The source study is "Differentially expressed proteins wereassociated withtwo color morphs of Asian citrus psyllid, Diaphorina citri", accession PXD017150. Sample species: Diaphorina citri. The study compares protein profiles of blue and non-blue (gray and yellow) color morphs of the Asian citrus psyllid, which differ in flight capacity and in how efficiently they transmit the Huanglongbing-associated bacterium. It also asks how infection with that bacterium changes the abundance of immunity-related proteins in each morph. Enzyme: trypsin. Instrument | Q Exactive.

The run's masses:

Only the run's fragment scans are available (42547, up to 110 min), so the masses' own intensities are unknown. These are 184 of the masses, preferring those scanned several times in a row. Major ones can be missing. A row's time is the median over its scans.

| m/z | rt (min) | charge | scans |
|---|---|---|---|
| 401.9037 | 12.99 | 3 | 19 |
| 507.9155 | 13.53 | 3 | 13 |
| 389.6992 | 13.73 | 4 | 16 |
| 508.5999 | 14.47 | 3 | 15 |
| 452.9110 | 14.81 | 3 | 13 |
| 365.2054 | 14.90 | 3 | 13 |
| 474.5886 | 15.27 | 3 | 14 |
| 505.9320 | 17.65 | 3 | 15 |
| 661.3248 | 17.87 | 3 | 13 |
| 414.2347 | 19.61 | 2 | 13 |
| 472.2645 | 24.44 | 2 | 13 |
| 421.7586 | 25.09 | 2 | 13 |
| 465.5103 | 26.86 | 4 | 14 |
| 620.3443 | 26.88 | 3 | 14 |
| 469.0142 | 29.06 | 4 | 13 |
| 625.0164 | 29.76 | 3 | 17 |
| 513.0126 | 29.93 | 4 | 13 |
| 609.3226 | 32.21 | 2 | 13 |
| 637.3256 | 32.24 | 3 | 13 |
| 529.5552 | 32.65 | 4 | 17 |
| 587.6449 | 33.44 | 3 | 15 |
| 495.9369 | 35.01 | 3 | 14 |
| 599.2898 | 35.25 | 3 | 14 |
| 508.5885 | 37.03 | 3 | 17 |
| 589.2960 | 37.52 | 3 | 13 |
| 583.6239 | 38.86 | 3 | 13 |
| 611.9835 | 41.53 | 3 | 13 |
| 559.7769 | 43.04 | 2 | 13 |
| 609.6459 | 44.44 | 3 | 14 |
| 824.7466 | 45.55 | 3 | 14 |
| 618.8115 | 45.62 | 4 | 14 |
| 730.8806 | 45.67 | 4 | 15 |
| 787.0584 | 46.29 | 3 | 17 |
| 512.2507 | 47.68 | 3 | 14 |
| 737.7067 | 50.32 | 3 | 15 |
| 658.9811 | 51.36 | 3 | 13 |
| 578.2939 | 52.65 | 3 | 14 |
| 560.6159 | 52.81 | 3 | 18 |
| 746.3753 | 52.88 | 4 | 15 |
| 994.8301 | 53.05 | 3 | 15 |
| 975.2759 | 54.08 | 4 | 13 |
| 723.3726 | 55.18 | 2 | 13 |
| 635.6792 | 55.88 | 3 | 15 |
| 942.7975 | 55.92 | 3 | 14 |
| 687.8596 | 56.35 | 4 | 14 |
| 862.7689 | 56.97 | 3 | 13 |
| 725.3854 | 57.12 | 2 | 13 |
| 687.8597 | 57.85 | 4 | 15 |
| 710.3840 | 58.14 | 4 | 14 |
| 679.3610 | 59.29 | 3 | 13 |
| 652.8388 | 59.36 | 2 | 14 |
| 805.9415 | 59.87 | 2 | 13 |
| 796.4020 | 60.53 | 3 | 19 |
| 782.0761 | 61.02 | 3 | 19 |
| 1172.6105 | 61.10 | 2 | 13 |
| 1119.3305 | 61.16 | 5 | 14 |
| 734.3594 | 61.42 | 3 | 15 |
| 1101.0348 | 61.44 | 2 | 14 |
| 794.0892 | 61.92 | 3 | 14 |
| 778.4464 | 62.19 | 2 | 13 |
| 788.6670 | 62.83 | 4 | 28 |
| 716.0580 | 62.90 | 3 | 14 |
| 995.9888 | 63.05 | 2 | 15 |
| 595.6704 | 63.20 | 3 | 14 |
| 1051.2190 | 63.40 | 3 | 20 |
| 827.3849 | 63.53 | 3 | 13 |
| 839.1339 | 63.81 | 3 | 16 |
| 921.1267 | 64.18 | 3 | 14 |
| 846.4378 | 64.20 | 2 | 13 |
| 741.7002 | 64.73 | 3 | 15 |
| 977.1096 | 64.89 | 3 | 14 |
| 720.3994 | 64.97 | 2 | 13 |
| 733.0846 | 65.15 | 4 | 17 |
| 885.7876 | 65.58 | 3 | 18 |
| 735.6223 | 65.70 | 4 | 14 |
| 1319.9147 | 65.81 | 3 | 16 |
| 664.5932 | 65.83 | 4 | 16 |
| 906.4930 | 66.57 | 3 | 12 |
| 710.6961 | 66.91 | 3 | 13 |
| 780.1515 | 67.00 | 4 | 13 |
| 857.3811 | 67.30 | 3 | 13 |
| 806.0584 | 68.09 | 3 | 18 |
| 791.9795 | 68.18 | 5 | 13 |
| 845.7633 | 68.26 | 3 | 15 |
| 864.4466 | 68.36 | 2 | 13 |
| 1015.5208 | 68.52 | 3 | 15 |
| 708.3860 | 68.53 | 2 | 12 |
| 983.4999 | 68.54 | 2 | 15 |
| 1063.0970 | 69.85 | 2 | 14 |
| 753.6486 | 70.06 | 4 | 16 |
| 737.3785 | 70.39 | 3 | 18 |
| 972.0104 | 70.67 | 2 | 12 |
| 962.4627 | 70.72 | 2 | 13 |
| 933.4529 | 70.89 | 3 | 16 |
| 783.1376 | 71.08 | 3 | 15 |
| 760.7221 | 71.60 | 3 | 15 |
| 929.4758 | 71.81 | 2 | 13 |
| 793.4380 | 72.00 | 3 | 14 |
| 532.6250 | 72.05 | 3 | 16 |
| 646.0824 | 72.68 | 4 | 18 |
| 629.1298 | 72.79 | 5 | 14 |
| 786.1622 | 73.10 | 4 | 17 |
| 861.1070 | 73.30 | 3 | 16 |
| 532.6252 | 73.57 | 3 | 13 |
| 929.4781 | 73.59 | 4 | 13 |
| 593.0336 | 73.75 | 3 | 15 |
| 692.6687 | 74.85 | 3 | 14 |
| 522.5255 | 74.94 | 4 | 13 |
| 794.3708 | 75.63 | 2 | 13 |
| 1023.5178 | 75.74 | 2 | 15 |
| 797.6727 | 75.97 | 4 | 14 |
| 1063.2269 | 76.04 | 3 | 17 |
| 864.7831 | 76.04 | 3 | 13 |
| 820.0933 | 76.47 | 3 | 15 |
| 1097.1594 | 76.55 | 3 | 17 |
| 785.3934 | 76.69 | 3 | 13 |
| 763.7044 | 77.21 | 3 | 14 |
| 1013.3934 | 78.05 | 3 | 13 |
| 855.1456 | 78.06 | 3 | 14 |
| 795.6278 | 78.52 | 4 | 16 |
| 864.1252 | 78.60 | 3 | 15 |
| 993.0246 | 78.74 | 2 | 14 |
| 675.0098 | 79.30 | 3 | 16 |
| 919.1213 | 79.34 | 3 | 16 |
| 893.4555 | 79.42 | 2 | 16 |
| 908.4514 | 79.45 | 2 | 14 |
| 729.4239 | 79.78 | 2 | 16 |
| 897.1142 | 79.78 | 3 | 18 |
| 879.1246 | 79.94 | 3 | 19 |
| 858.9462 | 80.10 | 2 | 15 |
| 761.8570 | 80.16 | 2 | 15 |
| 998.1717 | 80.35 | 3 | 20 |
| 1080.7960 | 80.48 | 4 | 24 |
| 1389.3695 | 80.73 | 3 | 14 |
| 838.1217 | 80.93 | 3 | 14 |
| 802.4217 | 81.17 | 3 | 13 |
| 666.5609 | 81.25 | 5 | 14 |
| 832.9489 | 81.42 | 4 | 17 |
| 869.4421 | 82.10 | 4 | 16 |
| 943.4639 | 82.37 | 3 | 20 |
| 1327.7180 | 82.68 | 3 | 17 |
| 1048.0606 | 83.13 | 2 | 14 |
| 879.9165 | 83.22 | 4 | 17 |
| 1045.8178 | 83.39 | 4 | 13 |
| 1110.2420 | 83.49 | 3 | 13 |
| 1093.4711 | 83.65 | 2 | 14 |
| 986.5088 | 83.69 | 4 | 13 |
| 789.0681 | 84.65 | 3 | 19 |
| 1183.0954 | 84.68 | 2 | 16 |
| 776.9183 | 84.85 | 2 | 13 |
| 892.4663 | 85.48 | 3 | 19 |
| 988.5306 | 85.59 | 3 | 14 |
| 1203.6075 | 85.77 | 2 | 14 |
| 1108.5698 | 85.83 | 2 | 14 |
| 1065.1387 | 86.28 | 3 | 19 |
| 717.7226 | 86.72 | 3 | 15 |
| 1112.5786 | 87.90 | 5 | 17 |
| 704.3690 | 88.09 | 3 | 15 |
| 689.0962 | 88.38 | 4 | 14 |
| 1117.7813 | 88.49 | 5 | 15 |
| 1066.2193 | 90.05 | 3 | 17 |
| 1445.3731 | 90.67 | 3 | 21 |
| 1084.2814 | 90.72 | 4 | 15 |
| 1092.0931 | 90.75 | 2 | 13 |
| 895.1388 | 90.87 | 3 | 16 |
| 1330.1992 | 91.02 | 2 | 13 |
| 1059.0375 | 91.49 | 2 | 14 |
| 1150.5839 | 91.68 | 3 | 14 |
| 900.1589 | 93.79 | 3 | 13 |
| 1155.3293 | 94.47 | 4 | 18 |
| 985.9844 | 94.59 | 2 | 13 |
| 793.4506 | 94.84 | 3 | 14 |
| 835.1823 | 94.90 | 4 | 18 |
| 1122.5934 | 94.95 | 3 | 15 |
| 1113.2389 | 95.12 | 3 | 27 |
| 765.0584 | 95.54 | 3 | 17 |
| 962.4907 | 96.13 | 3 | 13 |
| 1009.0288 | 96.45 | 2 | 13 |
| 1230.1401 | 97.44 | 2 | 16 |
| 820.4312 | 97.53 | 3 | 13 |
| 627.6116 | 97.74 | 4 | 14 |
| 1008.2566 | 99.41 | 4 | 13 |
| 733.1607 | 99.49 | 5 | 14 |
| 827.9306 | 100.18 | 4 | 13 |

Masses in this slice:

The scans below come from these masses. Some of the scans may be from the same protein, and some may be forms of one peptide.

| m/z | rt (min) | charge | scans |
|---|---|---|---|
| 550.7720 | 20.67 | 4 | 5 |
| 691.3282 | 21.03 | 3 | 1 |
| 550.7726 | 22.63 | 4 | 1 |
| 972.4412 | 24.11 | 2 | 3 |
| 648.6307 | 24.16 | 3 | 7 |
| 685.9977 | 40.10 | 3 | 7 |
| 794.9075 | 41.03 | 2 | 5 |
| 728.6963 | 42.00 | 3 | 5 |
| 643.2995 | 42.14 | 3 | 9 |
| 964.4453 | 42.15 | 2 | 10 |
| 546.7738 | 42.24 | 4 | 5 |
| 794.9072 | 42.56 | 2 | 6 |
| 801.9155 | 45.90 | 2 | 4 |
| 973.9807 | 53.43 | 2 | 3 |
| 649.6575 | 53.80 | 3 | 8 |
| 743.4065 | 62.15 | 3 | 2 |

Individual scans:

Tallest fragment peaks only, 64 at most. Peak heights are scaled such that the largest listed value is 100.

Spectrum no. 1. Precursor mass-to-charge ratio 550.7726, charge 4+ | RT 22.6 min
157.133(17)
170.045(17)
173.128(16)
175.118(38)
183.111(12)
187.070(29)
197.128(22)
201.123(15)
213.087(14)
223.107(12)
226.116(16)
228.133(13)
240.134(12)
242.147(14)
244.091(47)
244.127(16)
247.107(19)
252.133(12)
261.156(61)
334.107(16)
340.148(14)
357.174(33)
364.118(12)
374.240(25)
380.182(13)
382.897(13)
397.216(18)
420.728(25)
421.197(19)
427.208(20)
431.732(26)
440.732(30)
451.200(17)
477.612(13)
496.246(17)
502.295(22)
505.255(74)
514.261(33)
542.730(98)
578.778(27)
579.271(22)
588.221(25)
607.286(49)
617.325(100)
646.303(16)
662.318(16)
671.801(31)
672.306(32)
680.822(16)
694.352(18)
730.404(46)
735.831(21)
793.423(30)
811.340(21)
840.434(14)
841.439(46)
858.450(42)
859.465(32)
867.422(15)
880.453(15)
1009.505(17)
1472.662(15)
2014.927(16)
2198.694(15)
Possible identities: {"KKHNDAVSEM(ox)GEQIDQLNK": "99%"}
Source protein: Myosin heavy chain, muscle-like (LOC103512418, A0A3Q0IZQ4)
Peaks accounted for: 617.325 y5, 505.255 b9++, 261.156 y2, 607.286 b11++, 244.091 internal DQ, 841.439 y7-NH3, 730.404 y6, 858.450 y7, 357.174 internal QID, 514.261 y9-NH3++, 672.306 b12++ isotope, 671.801 b12++, 793.423 b7, 440.732 b8++, 187.070 internal DA, 578.778 b10++, 431.732 b8-H2O++, 420.728 y7-H2O++, 374.240 y3, 502.295 y4, 735.831 b13++, 694.352 b6, 397.216 b7++, 1009.505 b9, 496.246 b9-H2O++, 334.107 internal EM(ox)G, 244.127 y2-NH3, 880.453 b8, 242.147 internal QI, 228.133 internal LN, 364.118 internal SEM(ox)

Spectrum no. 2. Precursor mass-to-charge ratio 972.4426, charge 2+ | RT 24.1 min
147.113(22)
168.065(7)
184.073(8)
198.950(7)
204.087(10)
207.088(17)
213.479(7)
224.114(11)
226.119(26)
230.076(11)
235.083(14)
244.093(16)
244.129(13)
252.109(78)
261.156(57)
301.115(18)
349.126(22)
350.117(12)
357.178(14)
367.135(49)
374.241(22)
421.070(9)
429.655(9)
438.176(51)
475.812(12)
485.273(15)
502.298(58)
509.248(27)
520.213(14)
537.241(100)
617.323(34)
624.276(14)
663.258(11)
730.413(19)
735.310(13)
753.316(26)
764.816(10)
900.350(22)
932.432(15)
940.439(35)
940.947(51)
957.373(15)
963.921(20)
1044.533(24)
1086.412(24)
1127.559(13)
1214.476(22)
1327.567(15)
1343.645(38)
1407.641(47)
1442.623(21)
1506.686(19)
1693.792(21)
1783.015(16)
Compared with scan 1, the neutral mass is about 256.19 Da lighter. Shared peaks include scan 1's y2, y3, y4, y5 and y6. Shifted by that mass: that scan's b7 to 537.241 (b5 here), b8 to 624.276 (b6 here), b9 to 753.316 (b7 here).
Possible identities: {"HNDAVSEM(ox)GEQIDQLNK": "99%"}
Source protein: Myosin heavy chain, muscle-like (LOC103512418, A0A3Q0IZQ4)
Peaks accounted for: 537.241 b5, 252.109 b2, 502.298 y4, 261.156 y2, 438.176 b4, 940.947 p-CH4SO++ isotope, 367.135 b3, 1407.641 y12, 1343.645 y12-CH4SO, 940.439 p-CH4SO++, 617.323 y5, 509.248 a5, 753.316 b7, 1086.412 b10, 1044.533 y9, 349.126 b3-H2O, 374.241 y3, 900.350 b8, 1214.476 b11, 147.113 y1, 963.921 p-NH3++, 730.413 y6, 301.115 internal NDA, 244.093 internal DQ, 957.373 b9, 1327.567 b12, 485.273 y4-NH3, 624.276 b6, 235.083 b2-NH3, 357.178 internal QID, 520.213 b5-NH3, 735.310 b7-H2O, 244.129 y2-NH3, 224.114 a2, 230.076 internal ND

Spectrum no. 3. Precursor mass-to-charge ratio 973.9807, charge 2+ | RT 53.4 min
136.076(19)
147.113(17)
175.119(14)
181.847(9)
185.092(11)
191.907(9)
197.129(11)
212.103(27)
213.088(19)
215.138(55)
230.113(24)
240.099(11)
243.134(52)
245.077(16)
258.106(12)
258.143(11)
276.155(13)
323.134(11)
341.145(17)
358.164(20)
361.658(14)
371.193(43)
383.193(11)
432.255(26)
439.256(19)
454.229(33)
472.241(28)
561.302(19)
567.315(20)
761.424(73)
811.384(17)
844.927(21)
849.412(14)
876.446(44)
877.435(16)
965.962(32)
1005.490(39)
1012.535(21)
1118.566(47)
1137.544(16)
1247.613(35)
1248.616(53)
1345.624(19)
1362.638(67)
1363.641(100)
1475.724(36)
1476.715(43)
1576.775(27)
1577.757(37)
Possible identities: {"LEQTLDELEDSLEREK": "99%"}
Source protein: Myosin heavy chain, muscle-like (LOC103512418, A0A3Q0IZQ4)
Peaks accounted for: 1363.641 y11 isotope, 761.424 y6, 1362.638 y11, 215.138 a2, 1248.616 y10 isotope, 243.134 b2, 1118.566 y9, 876.446 y7, 1476.715 y12 isotope, 371.193 b3, 1005.490 y8, 1475.724 y12, 1247.613 y10, 454.229 b4-H2O, 472.241 b4, 212.103 internal QT-H2O, 1576.775 y13, 432.255 y3, 230.113 internal QT, 358.164 internal LDE, 567.315 b5-H2O, 561.302 y4, 1345.624 y11-NH3, 811.384 b7-H2O, 147.113 y1, 245.077 internal DE, 276.155 y2, 258.106 internal EQ, 258.143 y2-H2O, 240.099 internal EQ-H2O

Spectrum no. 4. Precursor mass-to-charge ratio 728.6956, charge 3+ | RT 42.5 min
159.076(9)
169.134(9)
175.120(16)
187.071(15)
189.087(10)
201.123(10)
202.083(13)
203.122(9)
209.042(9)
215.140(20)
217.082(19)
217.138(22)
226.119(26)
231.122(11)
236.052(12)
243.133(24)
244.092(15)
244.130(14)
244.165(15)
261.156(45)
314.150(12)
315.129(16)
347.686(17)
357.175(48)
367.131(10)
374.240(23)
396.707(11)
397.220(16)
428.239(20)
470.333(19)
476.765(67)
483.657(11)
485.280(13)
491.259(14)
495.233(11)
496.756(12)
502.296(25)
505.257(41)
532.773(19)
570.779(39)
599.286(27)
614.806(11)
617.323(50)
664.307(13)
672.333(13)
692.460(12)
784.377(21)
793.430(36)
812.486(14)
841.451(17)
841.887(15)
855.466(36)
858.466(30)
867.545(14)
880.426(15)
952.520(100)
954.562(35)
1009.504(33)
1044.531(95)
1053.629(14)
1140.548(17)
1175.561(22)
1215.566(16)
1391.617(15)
Against scan 1, the neutral mass is about 16.00 Da lighter. Recurring here: scan 1's b7++, b9, b9++, y2, y3, y4, y5 and y7. Moved by the same mass, divided by the ion's charge: scan 1's b10++ to 570.779, b11++ to 599.286.
Possible identities: {"KKHNDAVSEMGEQIDQLNK": "99%"}
Source protein: Myosin heavy chain, muscle-like (LOC103512418, A0A3Q0IZQ4)
Peaks accounted for: 1044.531 y9, 617.323 y5, 357.175 internal QID, 261.156 y2, 505.257 b9++, 570.779 b10++, 793.430 b7, 1009.504 b9, 858.466 y7, 599.286 b11++, 502.296 y4, 374.240 y3, 1175.561 y10, 784.377 b14++, 217.082 internal SE, 841.451 y7-NH3, 1140.548 b10, 347.686 b6++, 315.129 internal GEQ, 397.220 b7++, 244.092 internal DQ, 841.887 b15++, 187.071 internal DA, 244.130 y2-NH3, 495.233 internal KHND, 189.087 internal SE-CO, 159.076 internal DA-CO

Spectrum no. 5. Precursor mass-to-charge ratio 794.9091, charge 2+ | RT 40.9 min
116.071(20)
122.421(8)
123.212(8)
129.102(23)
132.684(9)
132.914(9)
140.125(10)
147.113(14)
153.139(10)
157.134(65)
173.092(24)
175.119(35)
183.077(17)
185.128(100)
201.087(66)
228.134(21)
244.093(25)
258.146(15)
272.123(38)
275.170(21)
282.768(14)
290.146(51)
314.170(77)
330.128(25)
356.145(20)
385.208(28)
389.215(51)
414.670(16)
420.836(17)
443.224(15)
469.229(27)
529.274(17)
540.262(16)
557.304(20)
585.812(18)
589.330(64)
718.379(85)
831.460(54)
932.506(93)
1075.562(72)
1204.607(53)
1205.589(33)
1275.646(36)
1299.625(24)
Possible identities: {"LAEAEE(me)TIESLNQK": "90%"}
Source protein: Myosin heavy chain, muscle-like (LOC103512418, A0A3Q0IZQ4)
Peaks accounted for: 185.128 b2, 932.506 y8, 718.379 y6, 314.170 b3, 1075.562 y9, 201.087 internal AE, 157.134 a2, 589.330 y5, 831.460 y7, 1204.607 y10, 389.215 y3, 272.123 internal AEA, 1275.646 y11, 385.208 b4, 330.128 internal EAE, 173.092 internal AE-CO, 129.102 y1-H2O, 228.134 internal LN, 275.170 y2, 183.077 internal AE-H2O, 529.274 y9-H2O++, 258.146 y2-NH3, 443.224 internal SLNQ, 147.113 y1

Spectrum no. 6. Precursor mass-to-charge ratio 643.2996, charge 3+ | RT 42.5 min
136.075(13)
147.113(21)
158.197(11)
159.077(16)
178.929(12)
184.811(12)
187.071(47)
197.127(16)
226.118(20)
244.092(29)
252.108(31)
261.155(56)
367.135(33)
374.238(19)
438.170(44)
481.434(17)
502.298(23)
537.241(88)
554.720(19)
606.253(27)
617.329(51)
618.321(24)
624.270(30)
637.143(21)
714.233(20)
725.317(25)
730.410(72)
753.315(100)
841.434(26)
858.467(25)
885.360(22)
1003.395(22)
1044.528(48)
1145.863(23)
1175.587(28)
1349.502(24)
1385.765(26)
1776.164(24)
Relative to scan 2, the neutral mass is about 15.99 Da lighter. Recurring here: that scan's b7, y1, y2, y3, y4, y5, y6 and y9.
Possible identities: {"HNDAVSEMGEQIDQLNK": "99%"}
Source protein: Myosin heavy chain, muscle-like (LOC103512418, A0A3Q0IZQ4)
Peaks accounted for: 753.315 b7, 537.241 b5, 730.410 y6, 261.155 y2, 617.329 y5, 1044.528 y9, 187.071 internal DA, 438.170 b4, 367.135 b3, 252.108 b2, 624.270 b6, 244.092 internal DQ, 1175.587 y10, 606.253 b6-H2O, 841.434 y7-NH3, 858.467 y7, 725.317 a7, 502.298 y4, 147.113 y1, 374.238 y3, 159.077 internal DA-CO

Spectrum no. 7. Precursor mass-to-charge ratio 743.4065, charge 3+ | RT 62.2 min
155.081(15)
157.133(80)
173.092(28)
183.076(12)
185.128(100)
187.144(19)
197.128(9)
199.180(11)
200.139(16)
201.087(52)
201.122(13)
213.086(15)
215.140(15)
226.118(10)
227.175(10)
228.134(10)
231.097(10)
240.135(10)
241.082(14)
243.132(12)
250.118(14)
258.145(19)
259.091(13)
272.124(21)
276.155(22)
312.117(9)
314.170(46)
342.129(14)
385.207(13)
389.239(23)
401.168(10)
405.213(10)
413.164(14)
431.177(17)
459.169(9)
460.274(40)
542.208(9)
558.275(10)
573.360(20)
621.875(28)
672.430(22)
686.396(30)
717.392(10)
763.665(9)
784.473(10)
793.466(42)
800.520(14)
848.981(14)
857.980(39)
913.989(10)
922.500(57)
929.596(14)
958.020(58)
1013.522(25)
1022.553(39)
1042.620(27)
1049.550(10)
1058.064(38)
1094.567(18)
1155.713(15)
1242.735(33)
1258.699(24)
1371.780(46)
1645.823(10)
Compared with scan 5, the neutral mass is about 639.39 Da heavier. Shared peaks include scan 5's b2, b3 and b4.
Possible identities: {"LAEAEETIESLNQKVIALEK": "99%"}
Source protein: Myosin heavy chain, muscle-like (LOC103512418, A0A3Q0IZQ4)
Peaks accounted for: 185.128 b2, 157.133 a2, 958.020 y17++, 922.500 y16++, 201.087 internal AE, 314.170 b3, 1371.780 y12, 793.466 y14++, 460.274 y4, 857.980 y15++, 1022.553 y18++, 1058.064 y19++, 1242.735 y11, 686.396 y12++, 621.875 y11++, 173.092 internal AE-CO, 1042.620 y9, 1013.522 y18-H2O++, 389.239 y3, 276.155 y2, 672.430 y6, 272.124 internal AEA, 573.360 y5, 187.144 internal TI-CO, 258.145 y2-H2O, 431.177 internal AEET, 200.139 internal LN-CO, 215.140 internal TI, 1155.713 y10, 213.086 internal ET-H2O, 800.520 y7, 241.082 internal EE-H2O, 848.981 y15-H2O++, 385.207 b4, 201.122 internal SL, 259.091 internal EE, 243.132 internal IE, 183.076 internal AE-H2O, 401.168 internal AEAE, 1049.550 y19-NH3++, 228.134 internal LN, 913.989 y16-NH3++, 231.097 internal ET, 197.128 internal TI-H2O, 459.169 internal EAEE

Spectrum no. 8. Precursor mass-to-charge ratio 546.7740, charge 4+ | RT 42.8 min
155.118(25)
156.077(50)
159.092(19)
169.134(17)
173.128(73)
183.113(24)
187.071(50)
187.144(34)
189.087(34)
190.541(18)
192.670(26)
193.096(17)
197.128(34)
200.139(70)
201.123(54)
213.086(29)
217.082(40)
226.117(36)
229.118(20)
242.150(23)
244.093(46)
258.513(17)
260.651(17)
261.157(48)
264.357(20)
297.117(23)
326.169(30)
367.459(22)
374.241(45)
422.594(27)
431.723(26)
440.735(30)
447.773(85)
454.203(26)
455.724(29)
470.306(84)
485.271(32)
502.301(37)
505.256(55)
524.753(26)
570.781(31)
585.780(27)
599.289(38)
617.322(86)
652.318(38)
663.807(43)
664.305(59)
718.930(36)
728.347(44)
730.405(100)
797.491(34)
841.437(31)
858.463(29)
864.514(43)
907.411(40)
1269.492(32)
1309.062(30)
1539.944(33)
The same neutral mass as scan 4, at another charge and at about the same time. The peaks in common include scan 4's b9++, b10++, b11++, y2, y3, y4, y5 and y7.
Possible identities: {"KKHNDAVSEMGEQIDQLNK": "99%"}
Source protein: Myosin heavy chain, muscle-like (LOC103512418, A0A3Q0IZQ4)
Peaks accounted for: 730.405 y6, 617.322 y5, 664.305 b12++ isotope, 505.256 b9++, 261.157 y2, 374.241 y3, 663.807 b12++, 599.289 b11++, 502.301 y4, 485.271 y4-NH3, 570.781 b10++, 841.437 y7-NH3, 440.735 b8++, 858.463 y7, 431.723 b8-H2O++

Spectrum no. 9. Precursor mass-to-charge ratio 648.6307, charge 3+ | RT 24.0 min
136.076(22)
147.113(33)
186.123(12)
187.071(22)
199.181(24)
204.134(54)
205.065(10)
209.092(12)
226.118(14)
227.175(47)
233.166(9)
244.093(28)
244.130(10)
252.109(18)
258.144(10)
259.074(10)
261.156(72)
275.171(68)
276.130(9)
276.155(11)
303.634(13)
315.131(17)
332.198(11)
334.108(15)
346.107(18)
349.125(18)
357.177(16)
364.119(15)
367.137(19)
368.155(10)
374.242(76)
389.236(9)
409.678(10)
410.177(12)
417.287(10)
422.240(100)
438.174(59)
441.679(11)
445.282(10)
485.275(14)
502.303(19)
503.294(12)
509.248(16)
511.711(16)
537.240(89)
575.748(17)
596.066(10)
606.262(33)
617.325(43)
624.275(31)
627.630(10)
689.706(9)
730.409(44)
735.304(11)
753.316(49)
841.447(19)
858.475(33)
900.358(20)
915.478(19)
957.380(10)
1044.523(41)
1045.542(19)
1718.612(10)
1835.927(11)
Same neutral mass as scan 2, in a different charge state and at about the same time. Shared peaks include that scan's b9, y1, y2, y3, y4, y5, y6 and y9.
Possible identities: {"HNDAVSEM(ox)GEQIDQLNK": "99%"}
Source protein: Myosin heavy chain, muscle-like (LOC103512418, A0A3Q0IZQ4)
Peaks accounted for: 537.240 b5, 374.242 y3, 261.156 y2, 438.174 b4, 753.316 b7, 730.409 y6, 617.325 y5, 1044.523 y9, 147.113 y1, 858.475 y7, 606.262 b6-H2O, 624.275 b6, 244.093 internal DQ, 187.071 internal DA, 900.358 b8, 841.447 y7-NH3, 367.137 b3, 502.303 y4, 349.125 b3-H2O, 346.107 internal SEM(ox)-H2O, 252.109 b2, 315.131 internal GEQ, 509.248 a5, 357.177 internal QID, 364.119 internal SEM(ox), 334.108 internal EM(ox)G, 485.275 y4-NH3, 303.634 b6-H2O++, 410.177 a4, 735.304 b7-H2O, 441.679 b8-H2O++, 205.065 internal M(ox)G, 368.155 b7-H2O++, 244.130 y2-NH3, 957.380 b9, 258.144 internal AVS

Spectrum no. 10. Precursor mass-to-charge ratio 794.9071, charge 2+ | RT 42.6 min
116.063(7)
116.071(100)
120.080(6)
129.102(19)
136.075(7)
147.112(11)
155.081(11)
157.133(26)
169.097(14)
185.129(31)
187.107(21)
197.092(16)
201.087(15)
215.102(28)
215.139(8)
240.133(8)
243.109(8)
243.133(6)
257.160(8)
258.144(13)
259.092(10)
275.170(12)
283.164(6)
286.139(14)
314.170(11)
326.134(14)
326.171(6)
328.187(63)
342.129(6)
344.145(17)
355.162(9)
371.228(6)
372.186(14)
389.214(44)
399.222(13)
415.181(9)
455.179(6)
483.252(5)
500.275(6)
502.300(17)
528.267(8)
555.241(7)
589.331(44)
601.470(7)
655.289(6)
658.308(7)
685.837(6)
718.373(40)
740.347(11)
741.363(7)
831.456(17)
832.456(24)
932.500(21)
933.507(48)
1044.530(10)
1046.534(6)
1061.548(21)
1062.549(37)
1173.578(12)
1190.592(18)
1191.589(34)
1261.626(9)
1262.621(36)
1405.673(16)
The same precursor as scan 5, but 2 min later. A modification may sit on another residue here, which would move the fragments between the two sites. Recurring here: that scan's b2, y1, y2, y3, y5, y6, y7 and y8.
Possible identities: {"LAE(me)AEETIESLNQK": "90%"}
Source protein: Myosin heavy chain, muscle-like (LOC103512418, A0A3Q0IZQ4)
Peaks accounted for: 328.187 b3, 589.331 y5, 389.214 y3, 718.373 y6, 185.129 b2, 215.102 internal AE(me), 157.133 a2, 187.107 internal AE(me)-CO, 1061.548 y9, 932.500 y8, 129.102 y1-H2O, 1190.592 y10, 502.300 y4, 831.456 y7, 344.145 internal E(me)AE, 197.092 internal AE(me)-H2O, 201.087 internal AE, 372.186 y3-NH3, 286.139 internal AE(me)A, 326.134 internal E(me)AE-H2O, 399.222 b4, 258.144 y2-NH3, 275.170 y2, 740.347 b7-H2O, 147.112 y1, 1044.530 y9-NH3, 259.092 internal EE, 415.181 internal AE(me)AE, 1261.626 y11, 257.160 y2-H2O, 215.139 internal TI, 243.109 internal NQ, 528.267 b5, 243.133 internal IE, 371.228 a4, 500.275 a5

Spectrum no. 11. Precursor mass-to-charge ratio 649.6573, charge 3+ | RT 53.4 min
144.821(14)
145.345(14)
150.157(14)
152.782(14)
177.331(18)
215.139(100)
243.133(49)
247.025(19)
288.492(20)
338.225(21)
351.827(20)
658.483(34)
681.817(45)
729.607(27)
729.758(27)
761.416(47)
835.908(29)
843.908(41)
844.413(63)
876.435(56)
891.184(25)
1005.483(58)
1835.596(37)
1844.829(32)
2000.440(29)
The same neutral mass as scan 3, in a different charge state and at about the same time. The peaks in common include scan 3's b2, y6, y7 and y8.
Possible identities: {"LEQTLDELEDSLEREK": "90%"}
Source protein: Myosin heavy chain, muscle-like (LOC103512418, A0A3Q0IZQ4)
Peaks accounted for: 215.139 a2, 844.413 y14-NH3++, 1005.483 y8, 876.435 y7, 243.133 b2, 761.416 y6, 681.817 y11++, 843.908 y14-H2O++

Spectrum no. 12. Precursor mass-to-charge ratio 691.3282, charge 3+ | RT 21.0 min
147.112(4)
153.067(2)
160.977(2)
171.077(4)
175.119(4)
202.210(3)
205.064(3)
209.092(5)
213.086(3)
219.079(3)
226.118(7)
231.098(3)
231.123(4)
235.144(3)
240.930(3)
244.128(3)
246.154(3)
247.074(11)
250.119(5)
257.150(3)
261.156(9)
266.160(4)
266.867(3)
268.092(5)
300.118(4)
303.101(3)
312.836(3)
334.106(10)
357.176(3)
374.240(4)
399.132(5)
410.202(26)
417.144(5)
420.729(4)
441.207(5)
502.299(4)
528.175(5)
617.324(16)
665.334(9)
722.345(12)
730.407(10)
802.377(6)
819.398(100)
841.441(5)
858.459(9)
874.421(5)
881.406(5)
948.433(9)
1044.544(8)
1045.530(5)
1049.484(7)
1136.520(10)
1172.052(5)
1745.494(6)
Relative to scan 2, this peptide measures about 128.09 Da heavier. Shared peaks include that scan's y1, y2, y3, y4, y5, y6 and y9. Moved by the same mass: scan 2's b5 to 665.334 (b6 here), b7 to 881.406 (b8 here).
Possible identities: {"KHNDAVSEM(ox)GEQIDQLNK": "99%"}
Source protein: Myosin heavy chain, muscle-like (LOC103512418, A0A3Q0IZQ4)
Peaks accounted for: 617.324 y5, 730.407 y6, 665.334 b6, 858.459 y7, 261.156 y2, 1044.544 y9, 441.207 b8++, 881.406 b8, 841.441 y7-NH3, 502.299 y4, 420.729 y7-H2O++, 374.240 y3, 147.112 y1, 266.160 b2, 244.128 y2-NH3, 357.176 internal QID
Looks chimeric with: MDSTEPPYSEAR, 2+, precursor 691.80. Ions: 175.119 y1, 246.154 y2, 247.074 b2, 334.106 b3, 722.345 y6, 819.398 y7, 948.433 y8, 1049.484 y9, 1136.520 y10

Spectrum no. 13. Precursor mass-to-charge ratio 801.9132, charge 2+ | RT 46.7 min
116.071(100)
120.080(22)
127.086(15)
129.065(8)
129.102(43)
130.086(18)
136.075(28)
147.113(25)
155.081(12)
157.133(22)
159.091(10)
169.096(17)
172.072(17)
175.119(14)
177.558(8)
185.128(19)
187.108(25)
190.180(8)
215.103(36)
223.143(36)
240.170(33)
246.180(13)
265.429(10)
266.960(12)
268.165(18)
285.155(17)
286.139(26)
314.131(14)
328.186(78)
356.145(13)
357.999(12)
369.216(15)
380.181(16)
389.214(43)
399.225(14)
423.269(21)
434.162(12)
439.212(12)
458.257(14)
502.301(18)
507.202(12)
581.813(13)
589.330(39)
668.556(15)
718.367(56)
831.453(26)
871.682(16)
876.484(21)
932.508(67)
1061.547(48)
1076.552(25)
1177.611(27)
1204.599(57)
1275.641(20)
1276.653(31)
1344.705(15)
Against scan 5, this peptide measures about 14.01 Da heavier. Recurring here: that scan's y1, y3, y5, y6, y7, y8, y10 and y11. Shifted by that mass: that scan's b3 to 328.186, b4 to 399.225.
Possible identities: {"LAE(me)AE(me)ETIESLNQK": "90%"}
Source protein: Myosin heavy chain, muscle-like (LOC103512418, A0A3Q0IZQ4)
Peaks accounted for: 328.186 b3, 932.508 y8, 1204.599 y10, 718.367 y6, 1061.547 y9, 129.102 y1-H2O, 389.214 y3, 589.330 y5, 286.139 internal AE(me)A, 831.453 y7, 147.113 y1, 157.133 a2, 1275.641 y11, 185.128 b2, 130.086 y1-NH3, 502.301 y4, 399.225 b4

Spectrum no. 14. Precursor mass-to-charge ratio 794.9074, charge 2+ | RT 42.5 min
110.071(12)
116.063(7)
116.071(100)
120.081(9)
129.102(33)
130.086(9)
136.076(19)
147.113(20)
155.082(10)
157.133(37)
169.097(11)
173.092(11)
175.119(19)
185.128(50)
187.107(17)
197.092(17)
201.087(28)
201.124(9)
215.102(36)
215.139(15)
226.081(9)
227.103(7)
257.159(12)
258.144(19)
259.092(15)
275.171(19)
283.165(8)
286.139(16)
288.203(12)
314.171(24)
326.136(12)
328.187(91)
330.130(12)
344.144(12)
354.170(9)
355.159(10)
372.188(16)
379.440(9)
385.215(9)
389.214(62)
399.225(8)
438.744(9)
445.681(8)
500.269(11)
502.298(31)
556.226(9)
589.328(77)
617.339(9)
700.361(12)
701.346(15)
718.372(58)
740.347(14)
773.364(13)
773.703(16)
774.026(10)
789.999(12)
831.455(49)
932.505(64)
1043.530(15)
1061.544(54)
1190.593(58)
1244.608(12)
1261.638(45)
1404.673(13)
The same precursor as scan 10 and at about the same time. The peaks in common include that scan's y4, y5, y6, y7, y8, y9, y10 and y11.
Possible identities: {"LAE(me)AEETIESLNQK": "90%"}
Source protein: Myosin heavy chain, muscle-like (LOC103512418, A0A3Q0IZQ4)
Peaks accounted for: 328.187 b3, 589.328 y5, 932.505 y8, 389.214 y3, 1190.593 y10, 718.372 y6, 1061.544 y9, 185.128 b2, 831.455 y7, 1261.638 y11, 157.133 a2, 215.102 internal AE(me), 129.102 y1-H2O, 502.298 y4, 201.087 internal AE, 147.113 y1, 275.171 y2, 258.144 y2-NH3, 197.092 internal AE(me)-H2O, 187.107 internal AE(me)-CO, 286.139 internal AE(me)A, 372.188 y3-NH3, 259.092 internal EE, 215.139 internal TI, 701.346 y6-NH3, 1043.530 y9-H2O, 740.347 b7-H2O, 1404.673 y12, 344.144 internal E(me)AE, 257.159 y2-H2O, 700.361 y6-H2O, 326.136 internal E(me)AE-H2O, 1244.608 y11-NH3, 330.130 internal AEE, 173.092 internal AE-CO, 201.124 internal SL, 130.086 y1-NH3, 399.225 b4

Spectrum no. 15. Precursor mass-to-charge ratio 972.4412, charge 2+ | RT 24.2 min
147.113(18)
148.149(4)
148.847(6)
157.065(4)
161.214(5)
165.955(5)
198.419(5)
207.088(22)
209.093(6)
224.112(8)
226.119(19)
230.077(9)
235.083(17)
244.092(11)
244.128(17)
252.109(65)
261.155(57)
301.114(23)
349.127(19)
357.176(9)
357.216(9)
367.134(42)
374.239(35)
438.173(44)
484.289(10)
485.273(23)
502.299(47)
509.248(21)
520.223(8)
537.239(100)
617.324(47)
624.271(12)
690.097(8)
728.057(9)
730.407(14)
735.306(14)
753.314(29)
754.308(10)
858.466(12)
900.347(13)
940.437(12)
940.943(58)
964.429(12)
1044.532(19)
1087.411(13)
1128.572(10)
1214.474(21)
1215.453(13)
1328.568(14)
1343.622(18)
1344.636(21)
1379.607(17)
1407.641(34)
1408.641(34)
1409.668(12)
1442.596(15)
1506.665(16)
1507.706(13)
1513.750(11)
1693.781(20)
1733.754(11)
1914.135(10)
Same neutral mass as scan 9, at another charge and at about the same time. The peaks in common include scan 9's y1, y2, y3, y4, y5, y6, y7 and y9.
Possible identities: {"HNDAVSEM(ox)GEQIDQLNK": "99%"}
Source protein: Myosin heavy chain, muscle-like (LOC103512418, A0A3Q0IZQ4)
Peaks accounted for: 537.239 b5, 252.109 b2, 261.155 y2, 617.324 y5, 502.299 y4, 438.173 b4, 367.134 b3, 374.239 y3, 1408.641 y12 isotope, 1407.641 y12, 753.314 b7, 301.114 internal NDA, 485.273 y4-NH3, 509.248 a5, 1214.474 b11, 349.127 b3-H2O, 1044.532 y9, 147.113 y1, 244.128 y2-NH3, 235.083 b2-NH3, 1442.596 b13, 730.407 y6, 735.306 b7-H2O, 900.347 b8, 940.437 p-CH4SO++, 624.271 b6, 858.466 y7, 244.092 internal DQ, 1513.750 y14-CH4SO, 484.289 y4-H2O, 230.077 internal ND, 357.216 y3-NH3, 357.176 internal QID, 224.112 a2

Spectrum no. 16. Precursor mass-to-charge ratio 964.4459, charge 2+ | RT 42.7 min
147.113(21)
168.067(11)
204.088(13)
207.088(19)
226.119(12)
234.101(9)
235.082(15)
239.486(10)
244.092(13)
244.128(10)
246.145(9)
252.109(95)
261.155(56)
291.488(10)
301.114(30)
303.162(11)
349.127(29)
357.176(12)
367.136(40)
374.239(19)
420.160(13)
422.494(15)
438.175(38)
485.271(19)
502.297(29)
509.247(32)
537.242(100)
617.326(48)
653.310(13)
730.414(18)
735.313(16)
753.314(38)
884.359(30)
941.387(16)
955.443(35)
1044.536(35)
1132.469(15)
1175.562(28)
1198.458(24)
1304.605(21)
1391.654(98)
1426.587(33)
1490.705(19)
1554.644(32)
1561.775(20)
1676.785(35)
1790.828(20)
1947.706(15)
The same neutral mass as scan 6, at another charge and at about the same time. Shared peaks include that scan's y1, y2, y3, y4, y5, y6, y9 and y10.
Possible identities: {"HNDAVSEMGEQIDQLNK": "99%"}
Source protein: Myosin heavy chain, muscle-like (LOC103512418, A0A3Q0IZQ4)
Peaks accounted for: 537.242 b5, 1391.654 y12, 252.109 b2, 261.155 y2, 617.326 y5, 367.136 b3, 753.314 b7, 438.175 b4, 955.443 p-H2O++, 1676.785 y15, 1044.536 y9, 1426.587 b13, 1554.644 b14, 509.247 a5, 301.114 internal NDA, 884.359 b8, 349.127 b3-H2O, 502.297 y4, 1175.562 y10, 1198.458 b11, 147.113 y1, 1304.605 y11, 1561.775 y14, 1790.828 y16, 1490.705 y13, 374.239 y3, 485.271 y4-NH3, 730.414 y6, 941.387 b9, 735.313 b7-H2O, 235.082 b2-NH3, 420.160 b4-H2O, 244.092 internal DQ, 357.176 internal QID, 244.128 y2-NH3, 234.101 b2-H2O

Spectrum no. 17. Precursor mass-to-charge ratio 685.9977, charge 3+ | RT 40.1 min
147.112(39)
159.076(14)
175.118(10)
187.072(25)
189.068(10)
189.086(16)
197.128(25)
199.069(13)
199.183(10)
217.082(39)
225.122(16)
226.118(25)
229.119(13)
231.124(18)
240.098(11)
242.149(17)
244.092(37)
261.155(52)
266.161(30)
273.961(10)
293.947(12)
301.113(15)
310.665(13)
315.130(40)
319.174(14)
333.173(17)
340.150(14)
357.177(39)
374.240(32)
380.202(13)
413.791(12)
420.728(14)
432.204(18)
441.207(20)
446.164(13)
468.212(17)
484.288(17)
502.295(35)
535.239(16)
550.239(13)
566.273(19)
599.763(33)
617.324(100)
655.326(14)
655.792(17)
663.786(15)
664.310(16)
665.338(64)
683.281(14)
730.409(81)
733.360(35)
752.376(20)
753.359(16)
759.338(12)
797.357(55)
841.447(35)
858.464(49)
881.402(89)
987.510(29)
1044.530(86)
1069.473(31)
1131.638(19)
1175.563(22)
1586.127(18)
Compared with scan 12, the neutral mass is about 15.99 Da lighter. Recurring here: that scan's y1, y2, y3, y4, y5, y6, y7 and y9.
Possible identities: {"KHNDAVSEMGEQIDQLNK": "99%"}
Source protein: Myosin heavy chain, muscle-like (LOC103512418, A0A3Q0IZQ4)
Peaks accounted for: 617.324 y5, 881.402 b8, 1044.530 y9, 730.409 y6, 665.338 b6, 261.155 y2, 858.464 y7, 315.130 internal GEQ, 357.177 internal QID, 217.082 internal SE, 147.112 y1, 244.092 internal DQ, 841.447 y7-NH3, 502.295 y4, 599.763 b11++, 374.240 y3, 1069.473 b10, 266.161 b2, 987.510 y8, 187.072 internal DA, 1175.563 y10, 441.207 b8++, 752.376 b7, 566.273 b5, 432.204 b8-H2O++, 242.149 internal QI, 333.173 b6++, 484.288 y4-H2O, 535.239 b10++, 189.086 internal SE-CO, 663.786 b12++, 301.113 internal NDA, 420.728 y7-H2O++, 159.076 internal DA-CO, 199.069 internal SE-H2O, 380.202 b3, 229.119 internal ID, 189.068 internal MG

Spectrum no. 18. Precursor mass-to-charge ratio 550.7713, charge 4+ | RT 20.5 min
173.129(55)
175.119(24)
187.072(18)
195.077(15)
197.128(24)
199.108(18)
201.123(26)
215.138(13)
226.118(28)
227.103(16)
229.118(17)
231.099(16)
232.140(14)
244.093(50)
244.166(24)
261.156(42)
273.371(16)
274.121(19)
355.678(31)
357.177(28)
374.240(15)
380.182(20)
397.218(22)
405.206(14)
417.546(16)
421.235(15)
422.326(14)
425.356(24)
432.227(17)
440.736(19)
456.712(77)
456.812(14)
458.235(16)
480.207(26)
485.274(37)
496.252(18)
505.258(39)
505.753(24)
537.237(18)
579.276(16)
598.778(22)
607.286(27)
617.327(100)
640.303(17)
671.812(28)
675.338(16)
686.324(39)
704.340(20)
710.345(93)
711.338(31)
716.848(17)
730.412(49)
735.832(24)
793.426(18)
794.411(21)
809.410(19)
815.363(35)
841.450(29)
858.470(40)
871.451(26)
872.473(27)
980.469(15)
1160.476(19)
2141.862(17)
The same precursor as scan 1, but 2 min earlier. Recurring here: scan 1's b9++, b11++, b12++, b13++, y2, y3, y5 and y6.
Possible identities: {"KKHNDAVSEM(ox)GEQIDQLNK": "99%"}
Source protein: Myosin heavy chain, muscle-like (LOC103512418, A0A3Q0IZQ4)
Peaks accounted for: 617.327 y5, 730.412 y6, 261.156 y2, 858.470 y7, 505.258 b9++, 485.274 y4-NH3, 841.450 y7-NH3, 671.812 b12++, 357.177 internal QID, 607.286 b11++, 735.832 b13++, 598.778 b11-NH3++, 397.218 b7++, 440.736 b8++, 793.426 b7, 496.252 b9-H2O++, 432.227 b8-NH3++, 374.240 y3

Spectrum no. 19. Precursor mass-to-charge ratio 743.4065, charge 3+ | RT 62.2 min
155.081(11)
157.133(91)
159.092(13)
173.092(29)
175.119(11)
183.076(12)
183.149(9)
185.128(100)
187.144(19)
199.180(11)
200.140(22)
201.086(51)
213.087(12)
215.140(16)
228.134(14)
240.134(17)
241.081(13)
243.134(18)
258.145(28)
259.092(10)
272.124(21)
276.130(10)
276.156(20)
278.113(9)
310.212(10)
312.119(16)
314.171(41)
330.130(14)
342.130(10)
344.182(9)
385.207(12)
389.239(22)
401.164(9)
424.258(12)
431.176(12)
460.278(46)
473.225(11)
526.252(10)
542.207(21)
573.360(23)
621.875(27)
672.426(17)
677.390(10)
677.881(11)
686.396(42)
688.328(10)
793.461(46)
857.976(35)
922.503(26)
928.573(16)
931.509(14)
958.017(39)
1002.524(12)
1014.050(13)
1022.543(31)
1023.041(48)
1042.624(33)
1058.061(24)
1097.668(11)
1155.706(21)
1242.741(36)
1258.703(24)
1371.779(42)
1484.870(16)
Same precursor as scan 7 and at about the same time. Shared peaks include that scan's y12, y12++, y14++, y15++, y16++, y17++, y18++ and y19++.
Possible identities: {"LAEAEETIESLNQKVIALEK": "99%"}
Source protein: Myosin heavy chain, muscle-like (LOC103512418, A0A3Q0IZQ4)
Peaks accounted for: 185.128 b2, 157.133 a2, 201.086 internal AE, 1023.041 y18++ isotope, 793.461 y14++, 460.278 y4, 1371.779 y12, 686.396 y12++, 314.171 b3, 958.017 y17++, 1242.741 y11, 857.976 y15++, 1042.624 y9, 1022.543 y18++, 173.092 internal AE-CO, 258.145 y2-H2O, 621.875 y11++, 922.503 y16++, 1058.061 y19++, 573.360 y5, 200.140 internal LN-CO, 389.239 y3, 1155.706 y10, 272.124 internal AEA, 276.156 y2, 187.144 internal TI-CO, 243.134 internal IE, 672.426 y6, 1484.870 y13, 928.573 y8, 312.119 internal EAE-H2O, 215.140 internal TI, 330.130 internal EAE, 228.134 internal LN, 241.081 internal EE-H2O, 183.076 internal AE-H2O, 431.176 internal AEET, 385.207 b4, 473.225 internal EETI, 677.881 y12-NH3++, 677.390 y12-H2O++, 259.092 internal EE, 344.182 internal ETI, 401.164 internal AEAE

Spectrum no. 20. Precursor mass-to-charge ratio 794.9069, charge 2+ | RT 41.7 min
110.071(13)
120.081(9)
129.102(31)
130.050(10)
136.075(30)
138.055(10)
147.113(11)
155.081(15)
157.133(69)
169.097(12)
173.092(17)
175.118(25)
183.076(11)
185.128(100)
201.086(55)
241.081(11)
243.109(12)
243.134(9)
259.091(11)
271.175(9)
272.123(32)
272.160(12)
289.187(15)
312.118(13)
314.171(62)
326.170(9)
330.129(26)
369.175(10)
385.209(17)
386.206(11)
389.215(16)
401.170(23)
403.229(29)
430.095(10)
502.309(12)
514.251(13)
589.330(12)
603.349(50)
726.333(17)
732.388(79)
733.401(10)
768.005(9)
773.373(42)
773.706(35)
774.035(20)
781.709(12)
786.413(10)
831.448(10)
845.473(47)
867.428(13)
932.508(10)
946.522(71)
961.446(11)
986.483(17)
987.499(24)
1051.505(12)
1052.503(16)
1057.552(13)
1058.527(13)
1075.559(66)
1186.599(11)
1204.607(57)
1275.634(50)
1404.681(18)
Possible identities: unassigned

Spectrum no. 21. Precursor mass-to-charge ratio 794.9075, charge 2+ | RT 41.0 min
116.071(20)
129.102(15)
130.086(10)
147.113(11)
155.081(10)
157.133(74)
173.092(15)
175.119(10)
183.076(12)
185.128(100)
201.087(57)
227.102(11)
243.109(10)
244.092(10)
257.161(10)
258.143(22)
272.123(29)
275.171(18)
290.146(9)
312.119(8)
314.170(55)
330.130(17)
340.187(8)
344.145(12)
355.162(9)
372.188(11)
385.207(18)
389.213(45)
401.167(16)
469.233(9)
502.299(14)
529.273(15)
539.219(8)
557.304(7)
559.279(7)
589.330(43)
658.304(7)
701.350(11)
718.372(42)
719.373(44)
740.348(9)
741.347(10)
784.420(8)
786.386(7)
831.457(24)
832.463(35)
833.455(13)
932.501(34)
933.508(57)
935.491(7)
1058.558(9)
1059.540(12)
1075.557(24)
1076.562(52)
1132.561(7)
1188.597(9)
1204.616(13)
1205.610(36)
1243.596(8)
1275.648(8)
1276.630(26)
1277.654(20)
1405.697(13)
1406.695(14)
Same precursor as scan 14. A modification may sit on another residue here, which would move the fragments between the two sites. Shared peaks include scan 14's y1, y2, y3, y4, y5, y6, y7 and y8.
Possible identities: {"LAEAEE(me)TIESLNQK": "90%"}
Source protein: Myosin heavy chain, muscle-like (LOC103512418, A0A3Q0IZQ4)
Peaks accounted for: 185.128 b2, 157.133 a2, 201.087 internal AE, 314.170 b3, 389.213 y3, 589.330 y5, 718.372 y6, 932.501 y8, 272.123 internal AEA, 831.457 y7, 1075.557 y9, 258.143 y2-NH3, 275.171 y2, 385.207 b4, 330.130 internal EAE, 401.167 internal AEAE, 173.092 internal AE-CO, 529.273 y9-H2O++, 129.102 y1-H2O, 502.299 y4, 1204.616 y10, 344.145 internal AEE(me), 183.076 internal AE-H2O, 372.188 y3-NH3, 701.350 y6-NH3, 147.113 y1, 257.161 y2-H2O, 130.086 y1-NH3, 243.109 internal NQ, 740.348 b7-H2O, 1275.648 y11, 312.119 internal EAE-H2O, 786.386 p-NH3++

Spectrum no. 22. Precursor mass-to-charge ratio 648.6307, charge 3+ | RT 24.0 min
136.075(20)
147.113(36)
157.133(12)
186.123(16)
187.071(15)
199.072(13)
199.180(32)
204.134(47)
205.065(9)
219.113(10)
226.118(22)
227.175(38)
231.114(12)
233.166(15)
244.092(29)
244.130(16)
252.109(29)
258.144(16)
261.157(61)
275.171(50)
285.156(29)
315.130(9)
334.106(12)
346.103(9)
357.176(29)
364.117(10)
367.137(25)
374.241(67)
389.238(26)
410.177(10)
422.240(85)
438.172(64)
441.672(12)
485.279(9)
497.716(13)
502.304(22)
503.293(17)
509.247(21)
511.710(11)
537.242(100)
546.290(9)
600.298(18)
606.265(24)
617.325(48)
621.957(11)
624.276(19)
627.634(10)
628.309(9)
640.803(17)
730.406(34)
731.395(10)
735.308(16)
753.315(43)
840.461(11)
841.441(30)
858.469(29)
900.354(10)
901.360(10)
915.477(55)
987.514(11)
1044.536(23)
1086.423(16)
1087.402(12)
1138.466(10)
The same precursor as scan 9 and at about the same time. The peaks in common include that scan's y1, y2, y3, y4, y5, y6, y7 and y9.
Possible identities: {"HNDAVSEM(ox)GEQIDQLNK": "99%"}
Source protein: Myosin heavy chain, muscle-like (LOC103512418, A0A3Q0IZQ4)
Peaks accounted for: 537.242 b5, 374.241 y3, 438.172 b4, 261.157 y2, 617.325 y5, 753.315 b7, 147.113 y1, 730.406 y6, 841.441 y7-NH3, 357.176 internal QID, 858.469 y7, 252.109 b2, 244.092 internal DQ, 367.137 b3, 606.265 b6-H2O, 1044.536 y9, 502.304 y4, 509.247 a5, 624.276 b6, 600.298 y5-NH3, 258.144 internal AVS, 244.130 y2-NH3, 1086.423 b10, 735.308 b7-H2O, 187.071 internal DA, 334.106 internal EM(ox)G, 441.672 b8-H2O++, 840.461 y7-H2O, 987.514 y8, 364.117 internal SEM(ox), 410.177 a4, 901.360 b8 isotope, 900.354 b8, 205.065 internal M(ox)G, 315.130 internal GEQ, 485.279 y4-NH3

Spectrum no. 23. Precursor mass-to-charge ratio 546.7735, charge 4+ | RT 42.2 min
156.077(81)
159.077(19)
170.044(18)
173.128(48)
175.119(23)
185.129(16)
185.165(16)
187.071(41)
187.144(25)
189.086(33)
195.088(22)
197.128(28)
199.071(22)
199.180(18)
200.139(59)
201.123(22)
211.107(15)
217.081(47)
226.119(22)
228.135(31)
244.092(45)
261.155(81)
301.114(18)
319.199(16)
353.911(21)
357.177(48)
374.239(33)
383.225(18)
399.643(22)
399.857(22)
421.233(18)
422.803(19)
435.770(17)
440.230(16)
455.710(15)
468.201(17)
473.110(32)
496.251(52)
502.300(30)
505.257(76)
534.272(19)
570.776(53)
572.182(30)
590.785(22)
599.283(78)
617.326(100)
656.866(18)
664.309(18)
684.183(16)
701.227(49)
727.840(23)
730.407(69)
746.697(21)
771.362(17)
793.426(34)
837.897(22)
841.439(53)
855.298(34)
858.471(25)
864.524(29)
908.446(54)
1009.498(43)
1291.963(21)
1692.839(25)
The same neutral mass as scan 4, at another charge and at about the same time. Recurring here: scan 4's b9++, b10++, b11++, y2, y3, y4, y5 and y7.
Possible identities: {"KKHNDAVSEMGEQIDQLNK": "99%"}
Source protein: Myosin heavy chain, muscle-like (LOC103512418, A0A3Q0IZQ4)
Peaks accounted for: 617.326 y5, 261.155 y2, 599.283 b11++, 505.257 b9++, 730.407 y6, 841.439 y7-NH3, 570.776 b10++, 496.251 b9-H2O++, 357.177 internal QID, 1009.498 b9, 793.426 b7, 374.239 y3, 502.300 y4, 858.471 y7, 727.840 b13++, 399.857 b11+++, 590.785 b11-NH3++, 301.114 internal NDA, 421.233 y7-NH3++

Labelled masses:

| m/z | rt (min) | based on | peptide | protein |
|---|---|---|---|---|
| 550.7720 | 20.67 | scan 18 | KKHNDAVSEM(ox)GEQIDQLNK | Myosin heavy chain, muscle-like (A0A3Q0IZQ4) |
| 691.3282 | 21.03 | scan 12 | KHNDAVSEM(ox)GEQIDQLNK | Myosin heavy chain, muscle-like (A0A3Q0IZQ4) |
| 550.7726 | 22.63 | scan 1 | KKHNDAVSEM(ox)GEQIDQLNK | Myosin heavy chain, muscle-like (A0A3Q0IZQ4) |
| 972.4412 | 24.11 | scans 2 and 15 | HNDAVSEM(ox)GEQIDQLNK | Myosin heavy chain, muscle-like (A0A3Q0IZQ4) |
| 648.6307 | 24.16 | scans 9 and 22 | HNDAVSEM(ox)GEQIDQLNK | Myosin heavy chain, muscle-like (A0A3Q0IZQ4) |
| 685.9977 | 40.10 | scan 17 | KHNDAVSEMGEQIDQLNK | Myosin heavy chain, muscle-like (A0A3Q0IZQ4) |
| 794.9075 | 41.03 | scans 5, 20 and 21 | LAEAEE(me)TIESLNQK | Myosin heavy chain, muscle-like (A0A3Q0IZQ4) |
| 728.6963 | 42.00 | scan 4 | KKHNDAVSEMGEQIDQLNK | Myosin heavy chain, muscle-like (A0A3Q0IZQ4) |
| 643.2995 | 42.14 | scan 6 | HNDAVSEMGEQIDQLNK | Myosin heavy chain, muscle-like (A0A3Q0IZQ4) |
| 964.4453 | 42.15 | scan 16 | HNDAVSEMGEQIDQLNK | Myosin heavy chain, muscle-like (A0A3Q0IZQ4) |
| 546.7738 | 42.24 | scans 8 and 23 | KKHNDAVSEMGEQIDQLNK | Myosin heavy chain, muscle-like (A0A3Q0IZQ4) |
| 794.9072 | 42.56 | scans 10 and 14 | LAE(me)AEETIESLNQK | Myosin heavy chain, muscle-like (A0A3Q0IZQ4) |
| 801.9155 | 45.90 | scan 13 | LAE(me)AE(me)ETIESLNQK | Myosin heavy chain, muscle-like (A0A3Q0IZQ4) |
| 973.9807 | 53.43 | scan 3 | LEQTLDELEDSLEREK | Myosin heavy chain, muscle-like (A0A3Q0IZQ4) |
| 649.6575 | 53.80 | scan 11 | LEQTLDELEDSLEREK | Myosin heavy chain, muscle-like (A0A3Q0IZQ4) |
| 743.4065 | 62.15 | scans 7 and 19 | LAEAEETIESLNQKVIALEK | Myosin heavy chain, muscle-like (A0A3Q0IZQ4) |

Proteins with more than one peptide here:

- Scans 1, 2, 3, 4, 5, 6, 7, 8, 9, 10, 11, 12, 13, 14, 15, 16, 17, 18, 19, 21, 22 and 23: 6 peptides of Myosin heavy chain, muscle-like (LOC103512418, A0A3Q0IZQ4). These scans cover residues 330-345, 434-452 and 536-555 of its 1228 residues.